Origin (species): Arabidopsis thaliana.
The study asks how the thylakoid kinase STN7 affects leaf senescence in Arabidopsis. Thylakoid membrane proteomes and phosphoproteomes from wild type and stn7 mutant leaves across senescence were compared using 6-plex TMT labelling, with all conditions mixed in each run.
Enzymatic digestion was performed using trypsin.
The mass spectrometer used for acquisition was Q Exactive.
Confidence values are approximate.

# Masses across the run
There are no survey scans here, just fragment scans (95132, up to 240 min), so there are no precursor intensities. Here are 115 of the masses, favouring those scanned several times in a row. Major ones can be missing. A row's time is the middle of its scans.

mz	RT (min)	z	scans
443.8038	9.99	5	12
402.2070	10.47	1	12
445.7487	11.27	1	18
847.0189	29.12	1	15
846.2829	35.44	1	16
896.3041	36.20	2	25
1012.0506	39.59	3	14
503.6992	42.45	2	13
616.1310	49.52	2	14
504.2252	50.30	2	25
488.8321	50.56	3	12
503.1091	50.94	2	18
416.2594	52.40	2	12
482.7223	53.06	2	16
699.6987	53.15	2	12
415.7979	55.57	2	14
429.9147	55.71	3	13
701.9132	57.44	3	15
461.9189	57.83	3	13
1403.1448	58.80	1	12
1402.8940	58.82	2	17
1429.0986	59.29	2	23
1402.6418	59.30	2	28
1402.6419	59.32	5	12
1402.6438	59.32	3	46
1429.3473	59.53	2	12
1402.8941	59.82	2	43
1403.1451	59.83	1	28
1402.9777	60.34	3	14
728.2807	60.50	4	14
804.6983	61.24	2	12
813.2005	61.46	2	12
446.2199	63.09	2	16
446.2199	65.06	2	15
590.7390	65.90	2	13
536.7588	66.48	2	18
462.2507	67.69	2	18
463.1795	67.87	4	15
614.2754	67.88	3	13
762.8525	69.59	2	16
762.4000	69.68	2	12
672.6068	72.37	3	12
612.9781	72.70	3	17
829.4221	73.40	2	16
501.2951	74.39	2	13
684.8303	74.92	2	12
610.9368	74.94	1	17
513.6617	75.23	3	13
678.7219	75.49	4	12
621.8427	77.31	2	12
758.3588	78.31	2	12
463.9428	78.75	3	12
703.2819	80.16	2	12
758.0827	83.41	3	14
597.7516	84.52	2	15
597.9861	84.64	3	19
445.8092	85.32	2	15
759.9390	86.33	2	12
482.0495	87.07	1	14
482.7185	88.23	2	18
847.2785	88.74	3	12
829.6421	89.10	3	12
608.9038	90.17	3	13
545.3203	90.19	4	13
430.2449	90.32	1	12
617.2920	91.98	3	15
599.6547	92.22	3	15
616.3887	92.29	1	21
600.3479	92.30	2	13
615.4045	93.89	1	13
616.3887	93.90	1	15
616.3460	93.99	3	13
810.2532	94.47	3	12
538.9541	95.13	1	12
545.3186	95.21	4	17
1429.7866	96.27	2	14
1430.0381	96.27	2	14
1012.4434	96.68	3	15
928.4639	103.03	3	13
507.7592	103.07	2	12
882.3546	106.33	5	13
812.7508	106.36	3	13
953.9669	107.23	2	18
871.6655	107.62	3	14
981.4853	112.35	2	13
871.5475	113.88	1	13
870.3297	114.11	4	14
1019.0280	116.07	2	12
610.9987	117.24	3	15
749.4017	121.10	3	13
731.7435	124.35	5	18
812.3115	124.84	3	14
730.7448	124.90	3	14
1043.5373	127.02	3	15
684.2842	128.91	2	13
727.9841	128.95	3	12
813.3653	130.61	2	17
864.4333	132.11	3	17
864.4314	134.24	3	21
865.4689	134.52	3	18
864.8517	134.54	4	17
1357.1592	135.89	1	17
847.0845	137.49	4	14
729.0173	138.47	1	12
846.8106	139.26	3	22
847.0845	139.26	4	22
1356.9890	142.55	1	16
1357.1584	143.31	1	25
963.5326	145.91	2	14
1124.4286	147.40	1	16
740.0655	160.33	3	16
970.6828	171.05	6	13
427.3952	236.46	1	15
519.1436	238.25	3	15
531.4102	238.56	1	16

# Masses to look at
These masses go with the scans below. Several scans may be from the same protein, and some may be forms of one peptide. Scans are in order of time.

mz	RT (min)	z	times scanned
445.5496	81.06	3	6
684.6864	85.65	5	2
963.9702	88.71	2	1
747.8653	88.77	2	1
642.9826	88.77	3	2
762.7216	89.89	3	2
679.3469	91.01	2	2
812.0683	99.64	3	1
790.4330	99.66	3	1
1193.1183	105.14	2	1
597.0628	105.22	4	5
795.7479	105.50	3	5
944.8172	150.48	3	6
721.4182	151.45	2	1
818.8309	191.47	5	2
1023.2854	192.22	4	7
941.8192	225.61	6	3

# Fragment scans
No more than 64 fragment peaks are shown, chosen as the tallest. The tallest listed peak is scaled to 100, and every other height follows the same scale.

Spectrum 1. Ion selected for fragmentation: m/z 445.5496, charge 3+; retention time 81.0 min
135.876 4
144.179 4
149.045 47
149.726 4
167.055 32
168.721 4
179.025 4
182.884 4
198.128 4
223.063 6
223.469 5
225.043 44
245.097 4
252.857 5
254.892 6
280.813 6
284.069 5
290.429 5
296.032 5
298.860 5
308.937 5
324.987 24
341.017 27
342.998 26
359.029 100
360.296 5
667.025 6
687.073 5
Identified fragments: nothing assigned
Proposed sequence: no peptide assigned

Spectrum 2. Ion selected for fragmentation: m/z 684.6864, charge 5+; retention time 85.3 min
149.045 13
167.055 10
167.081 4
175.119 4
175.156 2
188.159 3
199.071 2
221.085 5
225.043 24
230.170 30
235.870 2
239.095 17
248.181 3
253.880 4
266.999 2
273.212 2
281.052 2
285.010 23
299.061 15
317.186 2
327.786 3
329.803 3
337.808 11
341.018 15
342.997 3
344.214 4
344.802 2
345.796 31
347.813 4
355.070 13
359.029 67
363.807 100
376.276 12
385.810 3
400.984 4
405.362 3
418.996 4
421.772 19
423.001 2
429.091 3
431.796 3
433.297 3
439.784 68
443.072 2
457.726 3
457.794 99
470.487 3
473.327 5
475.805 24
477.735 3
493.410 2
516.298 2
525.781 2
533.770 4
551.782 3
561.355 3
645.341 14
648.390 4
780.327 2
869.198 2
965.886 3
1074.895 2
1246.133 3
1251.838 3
Identified fragments: nothing assigned
Proposed sequence: not identified

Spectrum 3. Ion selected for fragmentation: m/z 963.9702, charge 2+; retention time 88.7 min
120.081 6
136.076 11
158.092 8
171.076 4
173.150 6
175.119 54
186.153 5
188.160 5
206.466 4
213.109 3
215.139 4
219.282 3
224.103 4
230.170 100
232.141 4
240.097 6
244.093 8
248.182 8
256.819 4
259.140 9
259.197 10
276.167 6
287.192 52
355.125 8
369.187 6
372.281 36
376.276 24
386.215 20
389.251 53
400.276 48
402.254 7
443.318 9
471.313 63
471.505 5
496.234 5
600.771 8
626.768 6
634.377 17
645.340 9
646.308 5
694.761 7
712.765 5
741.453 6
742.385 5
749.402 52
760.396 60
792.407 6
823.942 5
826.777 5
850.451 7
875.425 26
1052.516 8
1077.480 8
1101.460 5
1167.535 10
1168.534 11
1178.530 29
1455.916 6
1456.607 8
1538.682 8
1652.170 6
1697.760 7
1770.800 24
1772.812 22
Identified fragments:
| m/z | ion |
|---|---|
| 230.170 | whole tag |
| 471.313 | b3 |
| 760.396 | y6 |
| 175.119 | y1 |
| 389.251 | y3 |
| 749.402 | b5 |
| 287.192 | b1 |
| 400.276 | b2 |
| 372.281 | a2 |
| 1178.530 | y10 |
| 875.425 | y7 |
| 634.377 | b4 |
| 1168.534 | b9 M+1 |
| 136.076 | imm. Y |
| 1167.535 | b9 |
| 259.197 | a1 |
| 259.140 | y2-NH3 |
| 443.318 | a3 |
| 1456.607 | y12 |
| 158.092 | y1-NH3 |
| 1052.516 | b8 |
| 244.093 | internal DQ |
| 1538.682 | b12 |
| 1077.480 | y9 |
| 850.451 | b6 |
| 276.167 | y2 |
| 742.385 | y6-H2O |
| 215.139 | internal IT |
Proposed sequence: (+229.16)-GLAYDTSDDQQDITR, 0.99
Protein: Ribulose bisphosphate carboxylase/oxygenase activase, chloroplastic (RCA, P10896)

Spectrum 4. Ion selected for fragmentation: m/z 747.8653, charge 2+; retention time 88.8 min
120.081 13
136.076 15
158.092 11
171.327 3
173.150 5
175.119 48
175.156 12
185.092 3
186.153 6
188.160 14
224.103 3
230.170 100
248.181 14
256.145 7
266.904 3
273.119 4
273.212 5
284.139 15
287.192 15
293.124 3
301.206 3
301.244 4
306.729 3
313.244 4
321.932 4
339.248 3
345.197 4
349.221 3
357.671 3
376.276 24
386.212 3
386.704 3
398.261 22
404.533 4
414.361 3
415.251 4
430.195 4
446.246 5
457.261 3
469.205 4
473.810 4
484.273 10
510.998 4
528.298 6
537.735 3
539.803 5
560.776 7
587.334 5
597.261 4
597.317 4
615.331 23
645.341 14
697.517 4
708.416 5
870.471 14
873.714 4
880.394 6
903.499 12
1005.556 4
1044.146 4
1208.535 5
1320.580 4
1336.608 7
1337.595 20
Identified fragments:
| m/z | ion |
|---|---|
| 230.170 | whole tag |
| 175.119 | y1 |
| 615.331 | b5 |
| 136.076 | imm. Y |
| 287.192 | b1 |
| 158.092 | y1-NH3 |
| 528.298 | b4 |
| 880.394 | y7 |
| 587.334 | a5 |
| 1208.535 | y11 |
| 597.261 | y5 |
| 597.317 | b5-H2O |
| 273.119 | y2-NH3 |
Proposed sequence: (+229.16)-GPSGSPWYGSDR, 0.90
Protein: Chlorophyll a-b binding protein 2, chloroplastic (LHCB1.1, P0CJ48) (or a close relative)

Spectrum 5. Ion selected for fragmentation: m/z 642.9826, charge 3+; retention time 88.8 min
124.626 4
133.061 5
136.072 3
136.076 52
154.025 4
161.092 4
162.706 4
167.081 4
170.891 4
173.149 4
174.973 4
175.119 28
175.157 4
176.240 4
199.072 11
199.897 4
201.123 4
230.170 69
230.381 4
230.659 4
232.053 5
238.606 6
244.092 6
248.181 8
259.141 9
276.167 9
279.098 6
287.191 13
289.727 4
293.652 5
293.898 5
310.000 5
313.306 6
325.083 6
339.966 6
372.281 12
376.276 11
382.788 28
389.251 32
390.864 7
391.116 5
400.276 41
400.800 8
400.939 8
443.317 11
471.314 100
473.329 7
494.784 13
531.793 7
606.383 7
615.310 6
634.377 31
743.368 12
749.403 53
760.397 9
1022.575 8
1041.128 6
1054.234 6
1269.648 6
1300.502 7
Same neutral mass as scan 3, in a different charge state and at about the same time. Recurring here: scan 3's b2, b3, b4, b5, y1, y2, y3 and y6.
Identified fragments:
| m/z | ion |
|---|---|
| 471.314 | b3 |
| 230.170 | whole tag |
| 749.403 | b5 |
| 136.076 | imm. Y |
| 400.276 | b2 |
| 389.251 | y3 |
| 634.377 | b4 |
| 175.119 | y1 |
| 287.191 | b1 |
| 743.368 | y6-NH3 |
| 372.281 | a2 |
| 443.317 | a3 |
| 760.397 | y6 |
| 276.167 | y2 |
| 259.141 | y2-NH3 |
| 606.383 | a4 |
| 615.310 | y5-NH3 |
| 244.092 | internal DQ |
| 279.098 | internal YD |
Proposed sequence: (+229.16)-GLAYDTSDDQQDITR, 0.99
Protein: Ribulose bisphosphate carboxylase/oxygenase activase, chloroplastic (RCA, P10896)

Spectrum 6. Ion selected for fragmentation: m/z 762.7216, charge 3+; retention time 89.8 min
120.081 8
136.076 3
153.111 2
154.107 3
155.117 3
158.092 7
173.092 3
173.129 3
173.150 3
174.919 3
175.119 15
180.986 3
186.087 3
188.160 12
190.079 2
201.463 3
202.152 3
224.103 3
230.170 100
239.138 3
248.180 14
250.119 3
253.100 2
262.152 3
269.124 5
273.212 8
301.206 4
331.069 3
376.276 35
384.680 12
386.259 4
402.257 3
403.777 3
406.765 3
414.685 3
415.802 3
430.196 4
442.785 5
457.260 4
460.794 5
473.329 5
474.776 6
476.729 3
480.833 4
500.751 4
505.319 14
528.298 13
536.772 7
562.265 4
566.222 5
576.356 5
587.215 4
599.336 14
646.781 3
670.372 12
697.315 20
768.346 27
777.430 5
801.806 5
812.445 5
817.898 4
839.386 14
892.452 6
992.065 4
Identified fragments:
| m/z | ion |
|---|---|
| 230.170 | whole tag |
| 376.276 | y1 |
| 768.346 | b6 |
| 697.315 | b5 |
| 505.319 | y2 |
| 599.336 | b5-H3PO4 |
| 839.386 | b7 |
| 528.298 | b4-H3PO4 |
| 670.372 | b6-H3PO4 |
| 273.212 | a1 |
| 892.452 | y6 |
| 812.445 | b8-H3PO4 |
| 576.356 | y3 |
| 777.430 | y5 |
| 301.206 | b1 |
| 457.260 | b3-H3PO4 |
Proposed sequence: (+229.16)-ASS(+79.97)AAAAANATVVDSNAEK(+229.16), 0.65 or (+229.16)-AS(+79.97)SAAAAANATVVDSNAEK(+229.16), 0.30
Protein: Protein TPLATE (TPLATE, F4J8D3)

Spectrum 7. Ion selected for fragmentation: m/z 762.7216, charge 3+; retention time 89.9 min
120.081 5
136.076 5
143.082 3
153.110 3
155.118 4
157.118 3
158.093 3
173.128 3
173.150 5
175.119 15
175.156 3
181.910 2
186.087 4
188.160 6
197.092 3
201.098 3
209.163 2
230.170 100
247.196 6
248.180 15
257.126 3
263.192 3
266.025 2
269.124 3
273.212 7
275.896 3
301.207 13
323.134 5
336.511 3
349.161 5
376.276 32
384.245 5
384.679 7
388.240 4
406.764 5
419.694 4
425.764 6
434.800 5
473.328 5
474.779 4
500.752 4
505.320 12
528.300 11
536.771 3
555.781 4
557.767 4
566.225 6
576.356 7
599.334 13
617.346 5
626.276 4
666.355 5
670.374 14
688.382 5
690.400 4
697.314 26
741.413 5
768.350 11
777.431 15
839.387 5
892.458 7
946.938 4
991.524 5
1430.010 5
Identified fragments:
| m/z | ion |
|---|---|
| 230.170 | whole tag |
| 376.276 | y1 |
| 697.314 | b5 |
| 777.431 | y5 |
| 670.374 | b6-H3PO4 |
| 301.207 | b1 |
| 599.334 | b5-H3PO4 |
| 505.320 | y2 |
| 528.300 | b4-H3PO4 |
| 768.350 | b6 |
| 892.458 | y6 |
| 576.356 | y3 |
| 273.212 | a1 |
| 839.387 | b7 |
| 741.413 | b7-H3PO4 |
| 991.524 | y7 |
| 690.400 | y4 |
| 626.276 | b4 |
| 388.240 | b2 |
| 257.126 | internal AAN |
Proposed sequence: (+229.16)-ASS(+79.97)AAAAANATVVDSNAEK(+229.16), 0.95
Protein: Protein TPLATE (TPLATE, F4J8D3)

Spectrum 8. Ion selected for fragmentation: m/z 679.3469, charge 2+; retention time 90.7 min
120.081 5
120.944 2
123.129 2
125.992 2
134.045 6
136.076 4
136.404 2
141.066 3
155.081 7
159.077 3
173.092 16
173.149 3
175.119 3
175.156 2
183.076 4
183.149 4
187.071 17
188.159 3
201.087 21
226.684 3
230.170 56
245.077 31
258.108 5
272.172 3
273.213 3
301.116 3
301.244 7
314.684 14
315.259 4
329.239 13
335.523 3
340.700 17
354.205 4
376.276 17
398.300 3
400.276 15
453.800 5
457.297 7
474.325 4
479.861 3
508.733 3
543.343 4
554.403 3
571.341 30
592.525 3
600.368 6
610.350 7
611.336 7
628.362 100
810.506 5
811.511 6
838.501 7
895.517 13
Identified fragments:
| m/z | ion |
|---|---|
| 628.362 | b5 |
| 230.170 | whole tag |
| 245.077 | y2-H2O |
| 571.341 | b4 |
| 201.087 | internal EA |
| 187.071 | internal GE |
| 173.092 | internal EA-CO |
| 400.276 | b2 |
| 329.239 | b1 |
| 895.517 | b8 |
| 838.501 | b7 |
| 611.336 | b5-NH3 |
| 457.297 | b3 |
| 610.350 | b5-H2O |
| 301.244 | a1 |
| 155.081 | internal GP |
| 134.045 | y1 |
| 600.368 | a5 |
| 258.108 | internal GEA |
| 810.506 | a7 |
| 183.076 | internal EA-H2O |
| 543.343 | a4 |
| 159.077 | internal GE-CO |
Proposed sequence: (+229.16)-VAGNGPLGEAED, 0.99
Protein: Chlorophyll a-b binding protein 2, chloroplastic (LHCB1.1, P0CJ48) (or a close relative)

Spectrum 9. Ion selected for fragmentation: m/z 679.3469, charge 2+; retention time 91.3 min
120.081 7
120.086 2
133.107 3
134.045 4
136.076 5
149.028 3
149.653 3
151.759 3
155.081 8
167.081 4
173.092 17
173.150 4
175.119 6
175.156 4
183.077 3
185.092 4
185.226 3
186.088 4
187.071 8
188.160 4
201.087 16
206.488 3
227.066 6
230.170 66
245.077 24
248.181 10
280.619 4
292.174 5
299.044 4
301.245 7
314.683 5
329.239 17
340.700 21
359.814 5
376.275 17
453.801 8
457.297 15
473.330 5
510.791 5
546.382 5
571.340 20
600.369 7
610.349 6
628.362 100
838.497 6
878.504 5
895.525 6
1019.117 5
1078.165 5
The same precursor as scan 8. Shared peaks include that scan's b1, b3, b4, b5, b7, b8 and y1.
Identified fragments:
| m/z | ion |
|---|---|
| 628.362 | b5 |
| 230.170 | whole tag |
| 245.077 | y2-H2O |
| 571.340 | b4 |
| 329.239 | b1 |
| 173.092 | internal EA-CO |
| 201.087 | internal EA |
| 457.297 | b3 |
| 187.071 | internal GE |
| 155.081 | internal GP |
| 600.369 | a5 |
| 301.245 | a1 |
| 838.497 | b7 |
| 610.349 | b5-H2O |
| 895.525 | b8 |
| 134.045 | y1 |
| 183.077 | internal EA-H2O |
Proposed sequence: (+229.16)-VAGNGPLGEAED, 0.99
Protein: Chlorophyll a-b binding protein 2, chloroplastic (LHCB1.1, P0CJ48) (or a close relative)

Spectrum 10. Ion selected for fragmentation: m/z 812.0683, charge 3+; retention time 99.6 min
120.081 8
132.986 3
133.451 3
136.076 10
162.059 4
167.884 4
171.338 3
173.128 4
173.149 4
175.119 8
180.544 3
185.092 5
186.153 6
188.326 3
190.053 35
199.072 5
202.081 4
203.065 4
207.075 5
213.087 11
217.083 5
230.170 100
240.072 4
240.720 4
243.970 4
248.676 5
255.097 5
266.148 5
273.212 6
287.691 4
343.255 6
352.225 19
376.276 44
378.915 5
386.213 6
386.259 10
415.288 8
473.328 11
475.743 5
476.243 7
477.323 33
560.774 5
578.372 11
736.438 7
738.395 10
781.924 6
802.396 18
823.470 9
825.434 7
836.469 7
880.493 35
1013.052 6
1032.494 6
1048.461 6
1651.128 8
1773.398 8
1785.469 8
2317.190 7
Identified fragments:
| m/z | ion |
|---|---|
| 230.170 | whole tag |
| 376.276 | y1 |
| 880.493 | y7 |
| 190.053 | b1 |
| 477.323 | y2 |
| 802.396 | b5-H3PO4 |
| 578.372 | y3 |
| 823.470 | y6 |
| 736.438 | y5 |
| 255.097 | b2-CH4SO |
| 162.059 | a1 |
| 202.081 | internal GSG |
Proposed sequence: (+42.01)-M(+15.99)EGK(+229.16)S(+79.97)PDLESIGSGTTTK(+229.16), 0.45 or (+42.01)-M(+15.99)EGK(+229.16)SPDLES(+79.97)IGSGTTTK(+229.16), 0.45
Protein: Protein kinase superfamily protein (AN1_LOCUS10583, A0A654F213)

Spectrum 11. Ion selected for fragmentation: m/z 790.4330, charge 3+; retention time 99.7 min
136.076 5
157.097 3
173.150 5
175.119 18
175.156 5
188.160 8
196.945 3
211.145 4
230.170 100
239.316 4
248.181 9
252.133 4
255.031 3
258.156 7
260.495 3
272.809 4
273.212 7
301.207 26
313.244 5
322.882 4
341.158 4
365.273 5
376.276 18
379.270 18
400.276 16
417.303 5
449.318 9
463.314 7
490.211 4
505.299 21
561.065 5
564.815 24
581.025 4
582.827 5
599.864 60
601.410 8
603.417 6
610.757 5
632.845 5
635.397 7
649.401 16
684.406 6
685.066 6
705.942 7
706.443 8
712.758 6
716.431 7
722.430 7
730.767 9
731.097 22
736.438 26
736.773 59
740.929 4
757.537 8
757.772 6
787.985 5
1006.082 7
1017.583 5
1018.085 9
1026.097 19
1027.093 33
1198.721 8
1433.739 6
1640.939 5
Identified fragments:
| m/z | ion |
|---|---|
| 230.170 | whole tag |
| 599.864 | b8++ |
| 301.207 | b1 |
| 379.270 | b3++ |
| 175.119 | y1 |
| 400.276 | b2 |
| 649.401 | b9++ |
| 1198.721 | b8 |
| 706.443 | b10++ M+1 |
| 757.537 | b3 |
| 258.156 | y2-CH4SO |
| 273.212 | a1 |
| 463.314 | b5++ |
| 705.942 | b10++ |
| 757.772 | precursor-H3PO4+++ |
Proposed sequence: (+229.16)-AVK(+229.16)PAASDVLGS(+79.97)GRVTM(+15.99)R, 0.55 or (+229.16)-AVK(+229.16)PAASDVLGSGRVT(+79.97)M(+15.99)R, 0.35
Protein: a variant or close relative of Chlorophyll a-b binding protein 2, chloroplastic (LHCB1.1, P0CJ48)

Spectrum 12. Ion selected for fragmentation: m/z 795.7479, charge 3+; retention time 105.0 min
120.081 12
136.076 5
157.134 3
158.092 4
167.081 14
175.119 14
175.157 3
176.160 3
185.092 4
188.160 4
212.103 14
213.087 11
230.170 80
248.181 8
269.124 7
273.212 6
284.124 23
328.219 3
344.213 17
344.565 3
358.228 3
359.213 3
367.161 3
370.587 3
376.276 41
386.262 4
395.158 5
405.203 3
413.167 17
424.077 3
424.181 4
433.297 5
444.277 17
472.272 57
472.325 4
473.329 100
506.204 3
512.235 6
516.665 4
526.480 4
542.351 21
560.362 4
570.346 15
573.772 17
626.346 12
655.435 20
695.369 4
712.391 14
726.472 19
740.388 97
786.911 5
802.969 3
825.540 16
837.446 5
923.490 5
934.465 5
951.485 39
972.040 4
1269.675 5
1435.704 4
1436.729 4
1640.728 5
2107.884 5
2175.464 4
Identified fragments:
| m/z | ion |
|---|---|
| 473.329 | y2 |
| 740.388 | b5 |
| 230.170 | whole tag |
| 472.272 | b2 |
| 376.276 | y1 |
| 951.485 | b7 |
| 284.124 | internal PDA |
| 542.351 | y3-H3PO4 |
| 655.435 | y4-H3PO4 |
| 726.472 | y5-H3PO4 |
| 444.277 | a2 |
| 413.167 | internal PDAE |
| 344.213 | b1 |
| 825.540 | y6-H3PO4 |
| 212.103 | internal NP |
| 712.391 | a5 |
| 626.346 | b4 |
| 213.087 | internal PD |
| 269.124 | internal PGN |
| 512.235 | internal PDAEV |
| 923.490 | a7 |
| 934.465 | b7-NH3 |
| 837.446 | b6 |
| 185.092 | internal PD-CO |
| 424.181 | internal PNPD |
| 328.219 | y4-H3PO4++ |
Proposed sequence: (+229.16)-NQPGNPNPDAEVVALS(+79.97)PK(+229.16), 0.99
Protein: Protein indeterminate-domain 4, chloroplastic (IDD4, Q8GYC1)

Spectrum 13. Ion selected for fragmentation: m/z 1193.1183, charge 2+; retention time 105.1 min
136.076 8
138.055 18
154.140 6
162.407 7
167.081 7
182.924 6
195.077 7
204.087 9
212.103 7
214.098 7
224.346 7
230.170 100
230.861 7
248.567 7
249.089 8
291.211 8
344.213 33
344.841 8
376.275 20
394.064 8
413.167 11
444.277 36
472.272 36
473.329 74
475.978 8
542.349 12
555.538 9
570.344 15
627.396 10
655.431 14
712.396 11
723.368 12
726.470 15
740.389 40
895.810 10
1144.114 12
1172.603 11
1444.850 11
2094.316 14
The same neutral mass as scan 12, in a different charge state and at about the same time. Shared peaks include scan 12's b1, b2, b5, y1 and y2.
Identified fragments:
| m/z | ion |
|---|---|
| 230.170 | whole tag |
| 473.329 | y2 |
| 740.389 | b5 |
| 472.272 | b2 |
| 444.277 | a2 |
| 344.213 | b1 |
| 376.275 | y1 |
| 726.470 | y5-H3PO4 |
| 655.431 | y4-H3PO4 |
| 542.349 | y3-H3PO4 |
| 723.368 | b5-NH3 |
| 712.396 | a5 |
| 413.167 | internal PDAE |
| 212.103 | internal NP |
Proposed sequence: (+229.16)-NQPGNPNPDAEVVALS(+79.97)PK(+229.16), 0.90
Protein: Protein indeterminate-domain 4, chloroplastic (IDD4, Q8GYC1)

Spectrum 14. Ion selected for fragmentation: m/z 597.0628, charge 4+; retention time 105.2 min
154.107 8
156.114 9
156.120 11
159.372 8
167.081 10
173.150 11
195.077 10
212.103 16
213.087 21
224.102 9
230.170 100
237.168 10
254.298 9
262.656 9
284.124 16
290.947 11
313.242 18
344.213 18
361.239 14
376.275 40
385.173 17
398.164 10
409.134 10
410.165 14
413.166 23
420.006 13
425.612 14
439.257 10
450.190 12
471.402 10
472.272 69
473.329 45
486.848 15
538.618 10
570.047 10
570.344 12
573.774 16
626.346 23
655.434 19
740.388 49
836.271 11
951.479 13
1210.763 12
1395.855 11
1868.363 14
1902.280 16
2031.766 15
Same neutral mass as scan 13, at another charge and at about the same time. The peaks in common include that scan's b1, b2, b5, y1 and y2.
Identified fragments:
| m/z | ion |
|---|---|
| 230.170 | whole tag |
| 472.272 | b2 |
| 740.388 | b5 |
| 473.329 | y2 |
| 376.275 | y1 |
| 413.166 | internal PDAE |
| 626.346 | b4 |
| 655.434 | y4-H3PO4 |
| 344.213 | b1 |
| 284.124 | internal PDA |
| 951.479 | b7 |
| 237.168 | y2++ |
| 398.164 | internal NPDA |
Proposed sequence: (+229.16)-NQPGNPNPDAEVVALS(+79.97)PK(+229.16), 0.90
Protein: Protein indeterminate-domain 4, chloroplastic (IDD4, Q8GYC1)

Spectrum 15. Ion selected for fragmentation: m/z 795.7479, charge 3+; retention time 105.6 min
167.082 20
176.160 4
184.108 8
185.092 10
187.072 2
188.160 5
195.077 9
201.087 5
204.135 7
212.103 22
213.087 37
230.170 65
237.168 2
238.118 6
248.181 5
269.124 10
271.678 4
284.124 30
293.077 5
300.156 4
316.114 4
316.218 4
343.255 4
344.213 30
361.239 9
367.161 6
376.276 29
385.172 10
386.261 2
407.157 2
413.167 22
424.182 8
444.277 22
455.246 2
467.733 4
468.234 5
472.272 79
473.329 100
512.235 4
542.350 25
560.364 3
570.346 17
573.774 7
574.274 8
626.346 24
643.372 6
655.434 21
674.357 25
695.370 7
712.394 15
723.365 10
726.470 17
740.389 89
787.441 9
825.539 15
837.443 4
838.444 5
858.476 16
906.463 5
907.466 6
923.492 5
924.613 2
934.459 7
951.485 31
The same precursor as scan 12. Shared peaks include that scan's b1, b2, b4, b5, b6, b7, y1 and y2.
Identified fragments:
| m/z | ion |
|---|---|
| 473.329 | y2 |
| 740.389 | b5 |
| 472.272 | b2 |
| 230.170 | whole tag |
| 213.087 | internal PD |
| 951.485 | b7 |
| 344.213 | b1 |
| 284.124 | internal PDA |
| 376.276 | y1 |
| 542.350 | y3-H3PO4 |
| 626.346 | b4 |
| 212.103 | internal NP |
| 413.167 | internal PDAE |
| 444.277 | a2 |
| 655.434 | y4-H3PO4 |
| 726.470 | y5-H3PO4 |
| 825.539 | y6-H3PO4 |
| 712.394 | a5 |
| 269.124 | internal PGN |
| 185.092 | internal PD-CO |
| 723.365 | b5-NH3 |
| 184.108 | internal NP-CO |
| 424.182 | internal PNPD |
| 934.459 | b7-NH3 |
| 201.087 | internal AE |
| 923.492 | a7 |
| 316.218 | a1 |
| 837.443 | b6 |
| 316.114 | internal DAE |
| 271.678 | y3-H3PO4++ |
| 512.235 | internal PDAEV |
| 300.156 | internal AEV |
| 187.072 | internal DA |
| 237.168 | y2++ |
| 455.246 | b2-NH3 |
| 924.613 | y7-H3PO4 |
Proposed sequence: (+229.16)-NQPGNPNPDAEVVALS(+79.97)PK(+229.16), 0.99
Protein: Protein indeterminate-domain 4, chloroplastic (IDD4, Q8GYC1)

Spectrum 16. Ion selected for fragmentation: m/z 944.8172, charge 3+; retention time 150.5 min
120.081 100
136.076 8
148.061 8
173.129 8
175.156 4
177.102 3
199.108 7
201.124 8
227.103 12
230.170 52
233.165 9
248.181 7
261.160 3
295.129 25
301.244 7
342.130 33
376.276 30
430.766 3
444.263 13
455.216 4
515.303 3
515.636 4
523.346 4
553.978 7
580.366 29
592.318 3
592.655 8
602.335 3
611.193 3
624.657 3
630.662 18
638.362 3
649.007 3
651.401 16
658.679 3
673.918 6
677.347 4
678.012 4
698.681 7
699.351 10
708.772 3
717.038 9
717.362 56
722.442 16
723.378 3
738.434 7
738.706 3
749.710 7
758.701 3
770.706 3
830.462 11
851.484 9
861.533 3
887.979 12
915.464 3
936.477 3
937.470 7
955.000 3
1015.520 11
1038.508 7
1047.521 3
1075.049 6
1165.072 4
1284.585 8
Identified fragments:
| m/z | ion |
|---|---|
| 120.081 | imm. F |
| 717.362 | b5 |
| 230.170 | whole tag |
| 342.130 | internal DPE |
| 376.276 | y1 |
| 580.366 | y3 |
| 722.442 | y5 |
| 651.401 | y4 |
| 444.263 | b2 |
| 227.103 | internal PE |
| 699.351 | b5-H2O |
| 851.484 | y6 |
| 1284.585 | b10 |
| 301.244 | a1 |
| 199.108 | internal PE-CO |
| 523.346 | y2 |
| 455.216 | internal PEDL |
| 602.335 | b4 |
| 515.303 | b3 |
| 936.477 | y15-H2O++ |
Proposed sequence: (+229.16)-VDASDPEPEDLIDDQLEAAGFK(+229.16), 0.99
Protein: Histone deacetylase HDT3 (HDT3, Q9LZR5)

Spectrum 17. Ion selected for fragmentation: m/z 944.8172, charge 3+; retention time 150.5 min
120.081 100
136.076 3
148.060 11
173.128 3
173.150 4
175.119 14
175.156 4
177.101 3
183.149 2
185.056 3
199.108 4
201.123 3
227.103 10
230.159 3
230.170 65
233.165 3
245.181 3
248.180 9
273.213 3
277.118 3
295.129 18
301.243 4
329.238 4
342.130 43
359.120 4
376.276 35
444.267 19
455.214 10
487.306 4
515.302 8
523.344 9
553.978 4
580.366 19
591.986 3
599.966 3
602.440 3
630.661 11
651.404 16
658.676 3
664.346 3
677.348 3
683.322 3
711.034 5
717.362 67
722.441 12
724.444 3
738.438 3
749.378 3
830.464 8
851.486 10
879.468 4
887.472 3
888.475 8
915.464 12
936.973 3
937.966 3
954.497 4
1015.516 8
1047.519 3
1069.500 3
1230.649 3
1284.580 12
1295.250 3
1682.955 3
Same precursor as scan 16 and at about the same time. Shared peaks include scan 16's b5, b10, y1, y2, y3, y4, y5 and y6.
Identified fragments:
| m/z | ion |
|---|---|
| 120.081 | imm. F |
| 717.362 | b5 |
| 230.170 | whole tag |
| 342.130 | internal DPE |
| 376.276 | y1 |
| 580.366 | y3 |
| 444.267 | b2 |
| 651.404 | y4 |
| 1284.580 | b10 |
| 722.441 | y5 |
| 455.214 | internal PEDL |
| 227.103 | internal PE |
| 851.486 | y6 |
| 523.344 | y2 |
| 515.302 | b3 |
| 359.120 | internal DDQ |
| 301.243 | a1 |
| 487.306 | a3 |
| 199.108 | internal PE-CO |
| 329.238 | b1 |
| 683.322 | internal PEDLID |
| 936.973 | y15-NH3++ |
Proposed sequence: (+229.16)-VDASDPEPEDLIDDQLEAAGFK(+229.16), 0.99
Protein: Histone deacetylase HDT3 (HDT3, Q9LZR5)

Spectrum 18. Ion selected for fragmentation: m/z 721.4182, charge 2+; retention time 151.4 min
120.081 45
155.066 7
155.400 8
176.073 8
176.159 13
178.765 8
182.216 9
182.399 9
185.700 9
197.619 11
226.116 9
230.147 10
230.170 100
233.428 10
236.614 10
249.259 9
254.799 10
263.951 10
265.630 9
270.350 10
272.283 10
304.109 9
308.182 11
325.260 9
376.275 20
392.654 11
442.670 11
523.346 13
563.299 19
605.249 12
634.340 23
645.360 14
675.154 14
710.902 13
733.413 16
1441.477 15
Identified fragments:
| m/z | ion |
|---|---|
| 230.170 | whole tag |
| 120.081 | imm. F |
| 634.340 | b4 |
| 376.275 | y1 |
| 563.299 | b3 |
| 733.413 | b5 |
| 523.346 | y2 |
Proposed sequence: (+229.16)-FGEAVWFK(+229.16), 0.99
Protein: Chlorophyll a-b binding protein 2, chloroplastic (LHCB1.1, P0CJ48) (or a close relative)

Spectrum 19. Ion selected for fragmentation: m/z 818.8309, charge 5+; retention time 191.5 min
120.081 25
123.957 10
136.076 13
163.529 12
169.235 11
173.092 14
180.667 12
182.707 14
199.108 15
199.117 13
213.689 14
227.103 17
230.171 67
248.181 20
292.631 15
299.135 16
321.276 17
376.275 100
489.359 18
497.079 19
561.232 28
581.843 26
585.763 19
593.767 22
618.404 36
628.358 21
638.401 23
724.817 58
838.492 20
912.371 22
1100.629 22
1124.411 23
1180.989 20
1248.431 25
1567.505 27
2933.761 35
Identified fragments:
| m/z | ion |
|---|---|
| 376.275 | y1 |
| 230.171 | whole tag |
| 618.404 | y3 |
| 561.232 | internal PGGSFD |
| 120.081 | imm. F |
| 628.358 | b5 |
| 838.492 | b7 |
| 489.359 | y2 |
| 299.135 | internal PGGS |
| 136.076 | imm. Y |
Proposed sequence: (+229.16)-VAGNGPLGEAEDLLYPGGSFDPLGLATDPEAFAELK(+229.16) selected as M+1, 0.60
Protein: Chlorophyll a-b binding protein 2, chloroplastic (LHCB1.1, P0CJ48) (or a close relative), if the peptide is right

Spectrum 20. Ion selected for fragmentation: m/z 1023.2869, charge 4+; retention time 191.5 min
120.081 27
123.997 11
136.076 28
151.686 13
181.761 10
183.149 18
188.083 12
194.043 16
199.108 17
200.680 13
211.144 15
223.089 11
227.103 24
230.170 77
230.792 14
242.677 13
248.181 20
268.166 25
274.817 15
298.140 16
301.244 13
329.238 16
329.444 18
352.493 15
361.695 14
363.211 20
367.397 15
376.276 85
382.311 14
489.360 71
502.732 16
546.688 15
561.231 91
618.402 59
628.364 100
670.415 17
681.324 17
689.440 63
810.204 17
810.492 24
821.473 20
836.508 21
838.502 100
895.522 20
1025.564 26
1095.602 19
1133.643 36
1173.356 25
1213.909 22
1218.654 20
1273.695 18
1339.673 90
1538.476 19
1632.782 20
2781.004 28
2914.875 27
Identified fragments:
| m/z | ion |
|---|---|
| 838.502 | b7 |
| 628.364 | b5 |
| 561.231 | internal PGGSFD |
| 1339.673 | b12 |
| 376.276 | y1 |
| 230.170 | whole tag |
| 489.360 | y2 |
| 689.440 | y4 |
| 618.402 | y3 |
| 1133.643 | y8 |
| 136.076 | imm. Y |
| 120.081 | imm. F |
| 268.166 | internal GPL |
| 227.103 | internal PE |
| 836.508 | y5 |
| 821.473 | b7-NH3 |
| 895.522 | b8 |
| 1095.602 | b10 |
| 183.149 | internal PL-CO |
| 199.108 | internal PE-CO |
| 329.238 | b1 |
| 298.140 | internal PEA |
| 211.144 | internal PL |
| 301.244 | a1 |
Proposed sequence: (+229.16)-VAGNGPLGEAEDLLYPGGSFDPLGLATDPEAFAELK(+229.16) selected as M+1, 0.90
Protein: Chlorophyll a-b binding protein 2, chloroplastic (LHCB1.1, P0CJ48) (or a close relative)

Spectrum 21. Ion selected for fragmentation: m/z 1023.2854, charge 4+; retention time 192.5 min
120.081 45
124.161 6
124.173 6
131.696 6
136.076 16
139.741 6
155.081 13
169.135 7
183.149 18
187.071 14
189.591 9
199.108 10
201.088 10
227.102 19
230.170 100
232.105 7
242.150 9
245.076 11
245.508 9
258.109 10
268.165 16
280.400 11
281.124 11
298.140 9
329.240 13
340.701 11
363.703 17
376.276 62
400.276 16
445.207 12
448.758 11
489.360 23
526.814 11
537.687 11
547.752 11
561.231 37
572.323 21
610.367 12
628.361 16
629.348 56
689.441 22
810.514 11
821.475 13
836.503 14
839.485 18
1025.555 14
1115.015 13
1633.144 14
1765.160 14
Identified fragments:
| m/z | ion |
|---|---|
| 230.170 | whole tag |
| 376.276 | y1 |
| 629.348 | b5 |
| 120.081 | imm. F |
| 561.231 | internal PGGSFD |
| 489.360 | y2 |
| 689.441 | y4 |
| 572.323 | b4 |
| 839.485 | b7 |
| 268.165 | internal GPL |
| 400.276 | b2 |
| 136.076 | imm. Y |
| 836.503 | y5 |
| 1025.555 | b9 |
| 329.240 | b1 |
| 821.475 | b7-H2O |
| 445.207 | internal PEAF |
| 258.109 | internal GEA |
| 242.150 | internal GLA |
| 298.140 | internal PEA |
Proposed sequence: (+229.16)-VAGDGPLGEAEDLLYPGGSFDPLGLATDPEAFAELK(+229.16), 0.90
Protein: Chlorophyll a-b binding protein 2, chloroplastic (LHCB1.1, P0CJ48) (or a close relative)

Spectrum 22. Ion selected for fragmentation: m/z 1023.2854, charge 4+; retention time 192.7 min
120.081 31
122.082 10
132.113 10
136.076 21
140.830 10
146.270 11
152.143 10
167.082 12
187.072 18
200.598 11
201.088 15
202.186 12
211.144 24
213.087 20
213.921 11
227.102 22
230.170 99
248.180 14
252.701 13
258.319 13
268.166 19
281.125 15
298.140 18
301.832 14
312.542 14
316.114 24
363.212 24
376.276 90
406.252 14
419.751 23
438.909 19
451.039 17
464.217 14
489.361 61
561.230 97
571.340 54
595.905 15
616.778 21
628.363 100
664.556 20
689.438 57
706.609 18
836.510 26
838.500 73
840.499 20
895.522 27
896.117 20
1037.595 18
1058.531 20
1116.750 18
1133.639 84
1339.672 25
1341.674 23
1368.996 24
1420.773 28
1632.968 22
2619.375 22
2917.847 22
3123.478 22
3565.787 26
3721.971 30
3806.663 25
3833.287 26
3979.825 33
Identified fragments:
| m/z | ion |
|---|---|
| 628.363 | b5 |
| 230.170 | whole tag |
| 561.230 | internal PGGSFD |
| 376.276 | y1 |
| 1133.639 | y8 |
| 838.500 | b7 |
| 489.361 | y2 |
| 689.438 | y4 |
| 571.340 | b4 |
| 120.081 | imm. F |
| 895.522 | b8 |
| 836.510 | y5 |
| 1339.672 | b12 |
| 316.114 | internal AED |
| 2619.375 | y23-H2O |
| 136.076 | imm. Y |
| 268.166 | internal GPL |
| 298.140 | internal PEA |
Proposed sequence: (+229.16)-VAGNGPLGEAEDLLYPGGSFDPLGLATDPEAFAELK(+229.16) selected as M+1, 0.90
Protein: Chlorophyll a-b binding protein 2, chloroplastic (LHCB1.1, P0CJ48) (or a close relative)

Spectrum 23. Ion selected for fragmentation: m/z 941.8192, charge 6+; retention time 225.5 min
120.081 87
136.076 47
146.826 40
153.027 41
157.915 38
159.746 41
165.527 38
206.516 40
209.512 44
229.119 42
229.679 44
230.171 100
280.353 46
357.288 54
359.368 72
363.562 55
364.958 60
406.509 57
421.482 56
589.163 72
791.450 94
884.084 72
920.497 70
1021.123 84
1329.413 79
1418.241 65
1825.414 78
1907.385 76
Identified fragments: nothing assigned
Proposed sequence: no reliable match

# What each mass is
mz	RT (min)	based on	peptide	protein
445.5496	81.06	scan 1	not assigned	-
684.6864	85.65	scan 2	not assigned	-
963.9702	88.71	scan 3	(+229.16)-GLAYDTSDDQQDITR	RCA
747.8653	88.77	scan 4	(+229.16)-GPSGSPWYGSDR	LHCB1.1 (or a close relative)
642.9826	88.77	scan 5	(+229.16)-GLAYDTSDDQQDITR	RCA
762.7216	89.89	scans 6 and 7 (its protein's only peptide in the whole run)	(+229.16)-ASS(+79.97)AAAAANATVVDSNAEK(+229.16)	TPLATE (rests on one peptide)
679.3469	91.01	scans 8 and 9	(+229.16)-VAGNGPLGEAED	LHCB1.1 (or a close relative)
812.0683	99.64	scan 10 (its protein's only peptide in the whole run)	(+42.01)-M(+15.99)EGK(+229.16)S(+79.97)PDLESIGSGTTTK(+229.16) (site uncertain)	Protein kinase superfamily protein (A0A654F213) (rests on one peptide)
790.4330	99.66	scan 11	(+229.16)-AVK(+229.16)PAASDVLGS(+79.97)GRVTM(+15.99)R (site uncertain)	a variant or close relative of LHCB1.1
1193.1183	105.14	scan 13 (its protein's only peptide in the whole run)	(+229.16)-NQPGNPNPDAEVVALS(+79.97)PK(+229.16)	IDD4 (rests on one peptide)
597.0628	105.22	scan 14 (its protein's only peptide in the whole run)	(+229.16)-NQPGNPNPDAEVVALS(+79.97)PK(+229.16)	IDD4 (rests on one peptide)
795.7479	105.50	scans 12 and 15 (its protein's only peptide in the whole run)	(+229.16)-NQPGNPNPDAEVVALS(+79.97)PK(+229.16)	IDD4 (rests on one peptide)
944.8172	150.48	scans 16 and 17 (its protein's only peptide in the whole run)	(+229.16)-VDASDPEPEDLIDDQLEAAGFK(+229.16)	HDT3 (rests on one peptide)
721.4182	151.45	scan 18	(+229.16)-FGEAVWFK(+229.16)	LHCB1.1 (or a close relative)
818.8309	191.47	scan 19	(+229.16)-VAGNGPLGEAEDLLYPGGSFDPLGLATDPEAFAELK(+229.16) selected as M+1 (uncertain)	LHCB1.1 (or a close relative), if the peptide is right
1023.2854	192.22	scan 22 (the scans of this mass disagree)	(+229.16)-VAGNGPLGEAEDLLYPGGSFDPLGLATDPEAFAELK(+229.16) selected as M+1	LHCB1.1 (or a close relative)
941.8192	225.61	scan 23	not assigned	-

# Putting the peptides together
- Scans 4, 8, 9, 11, 18, 20, 21 and 22: 6 peptides of Chlorophyll a-b binding protein 2, chloroplastic (LHCB1.1, P0CJ48) or of its close relatives. Scan 19 may belong here too.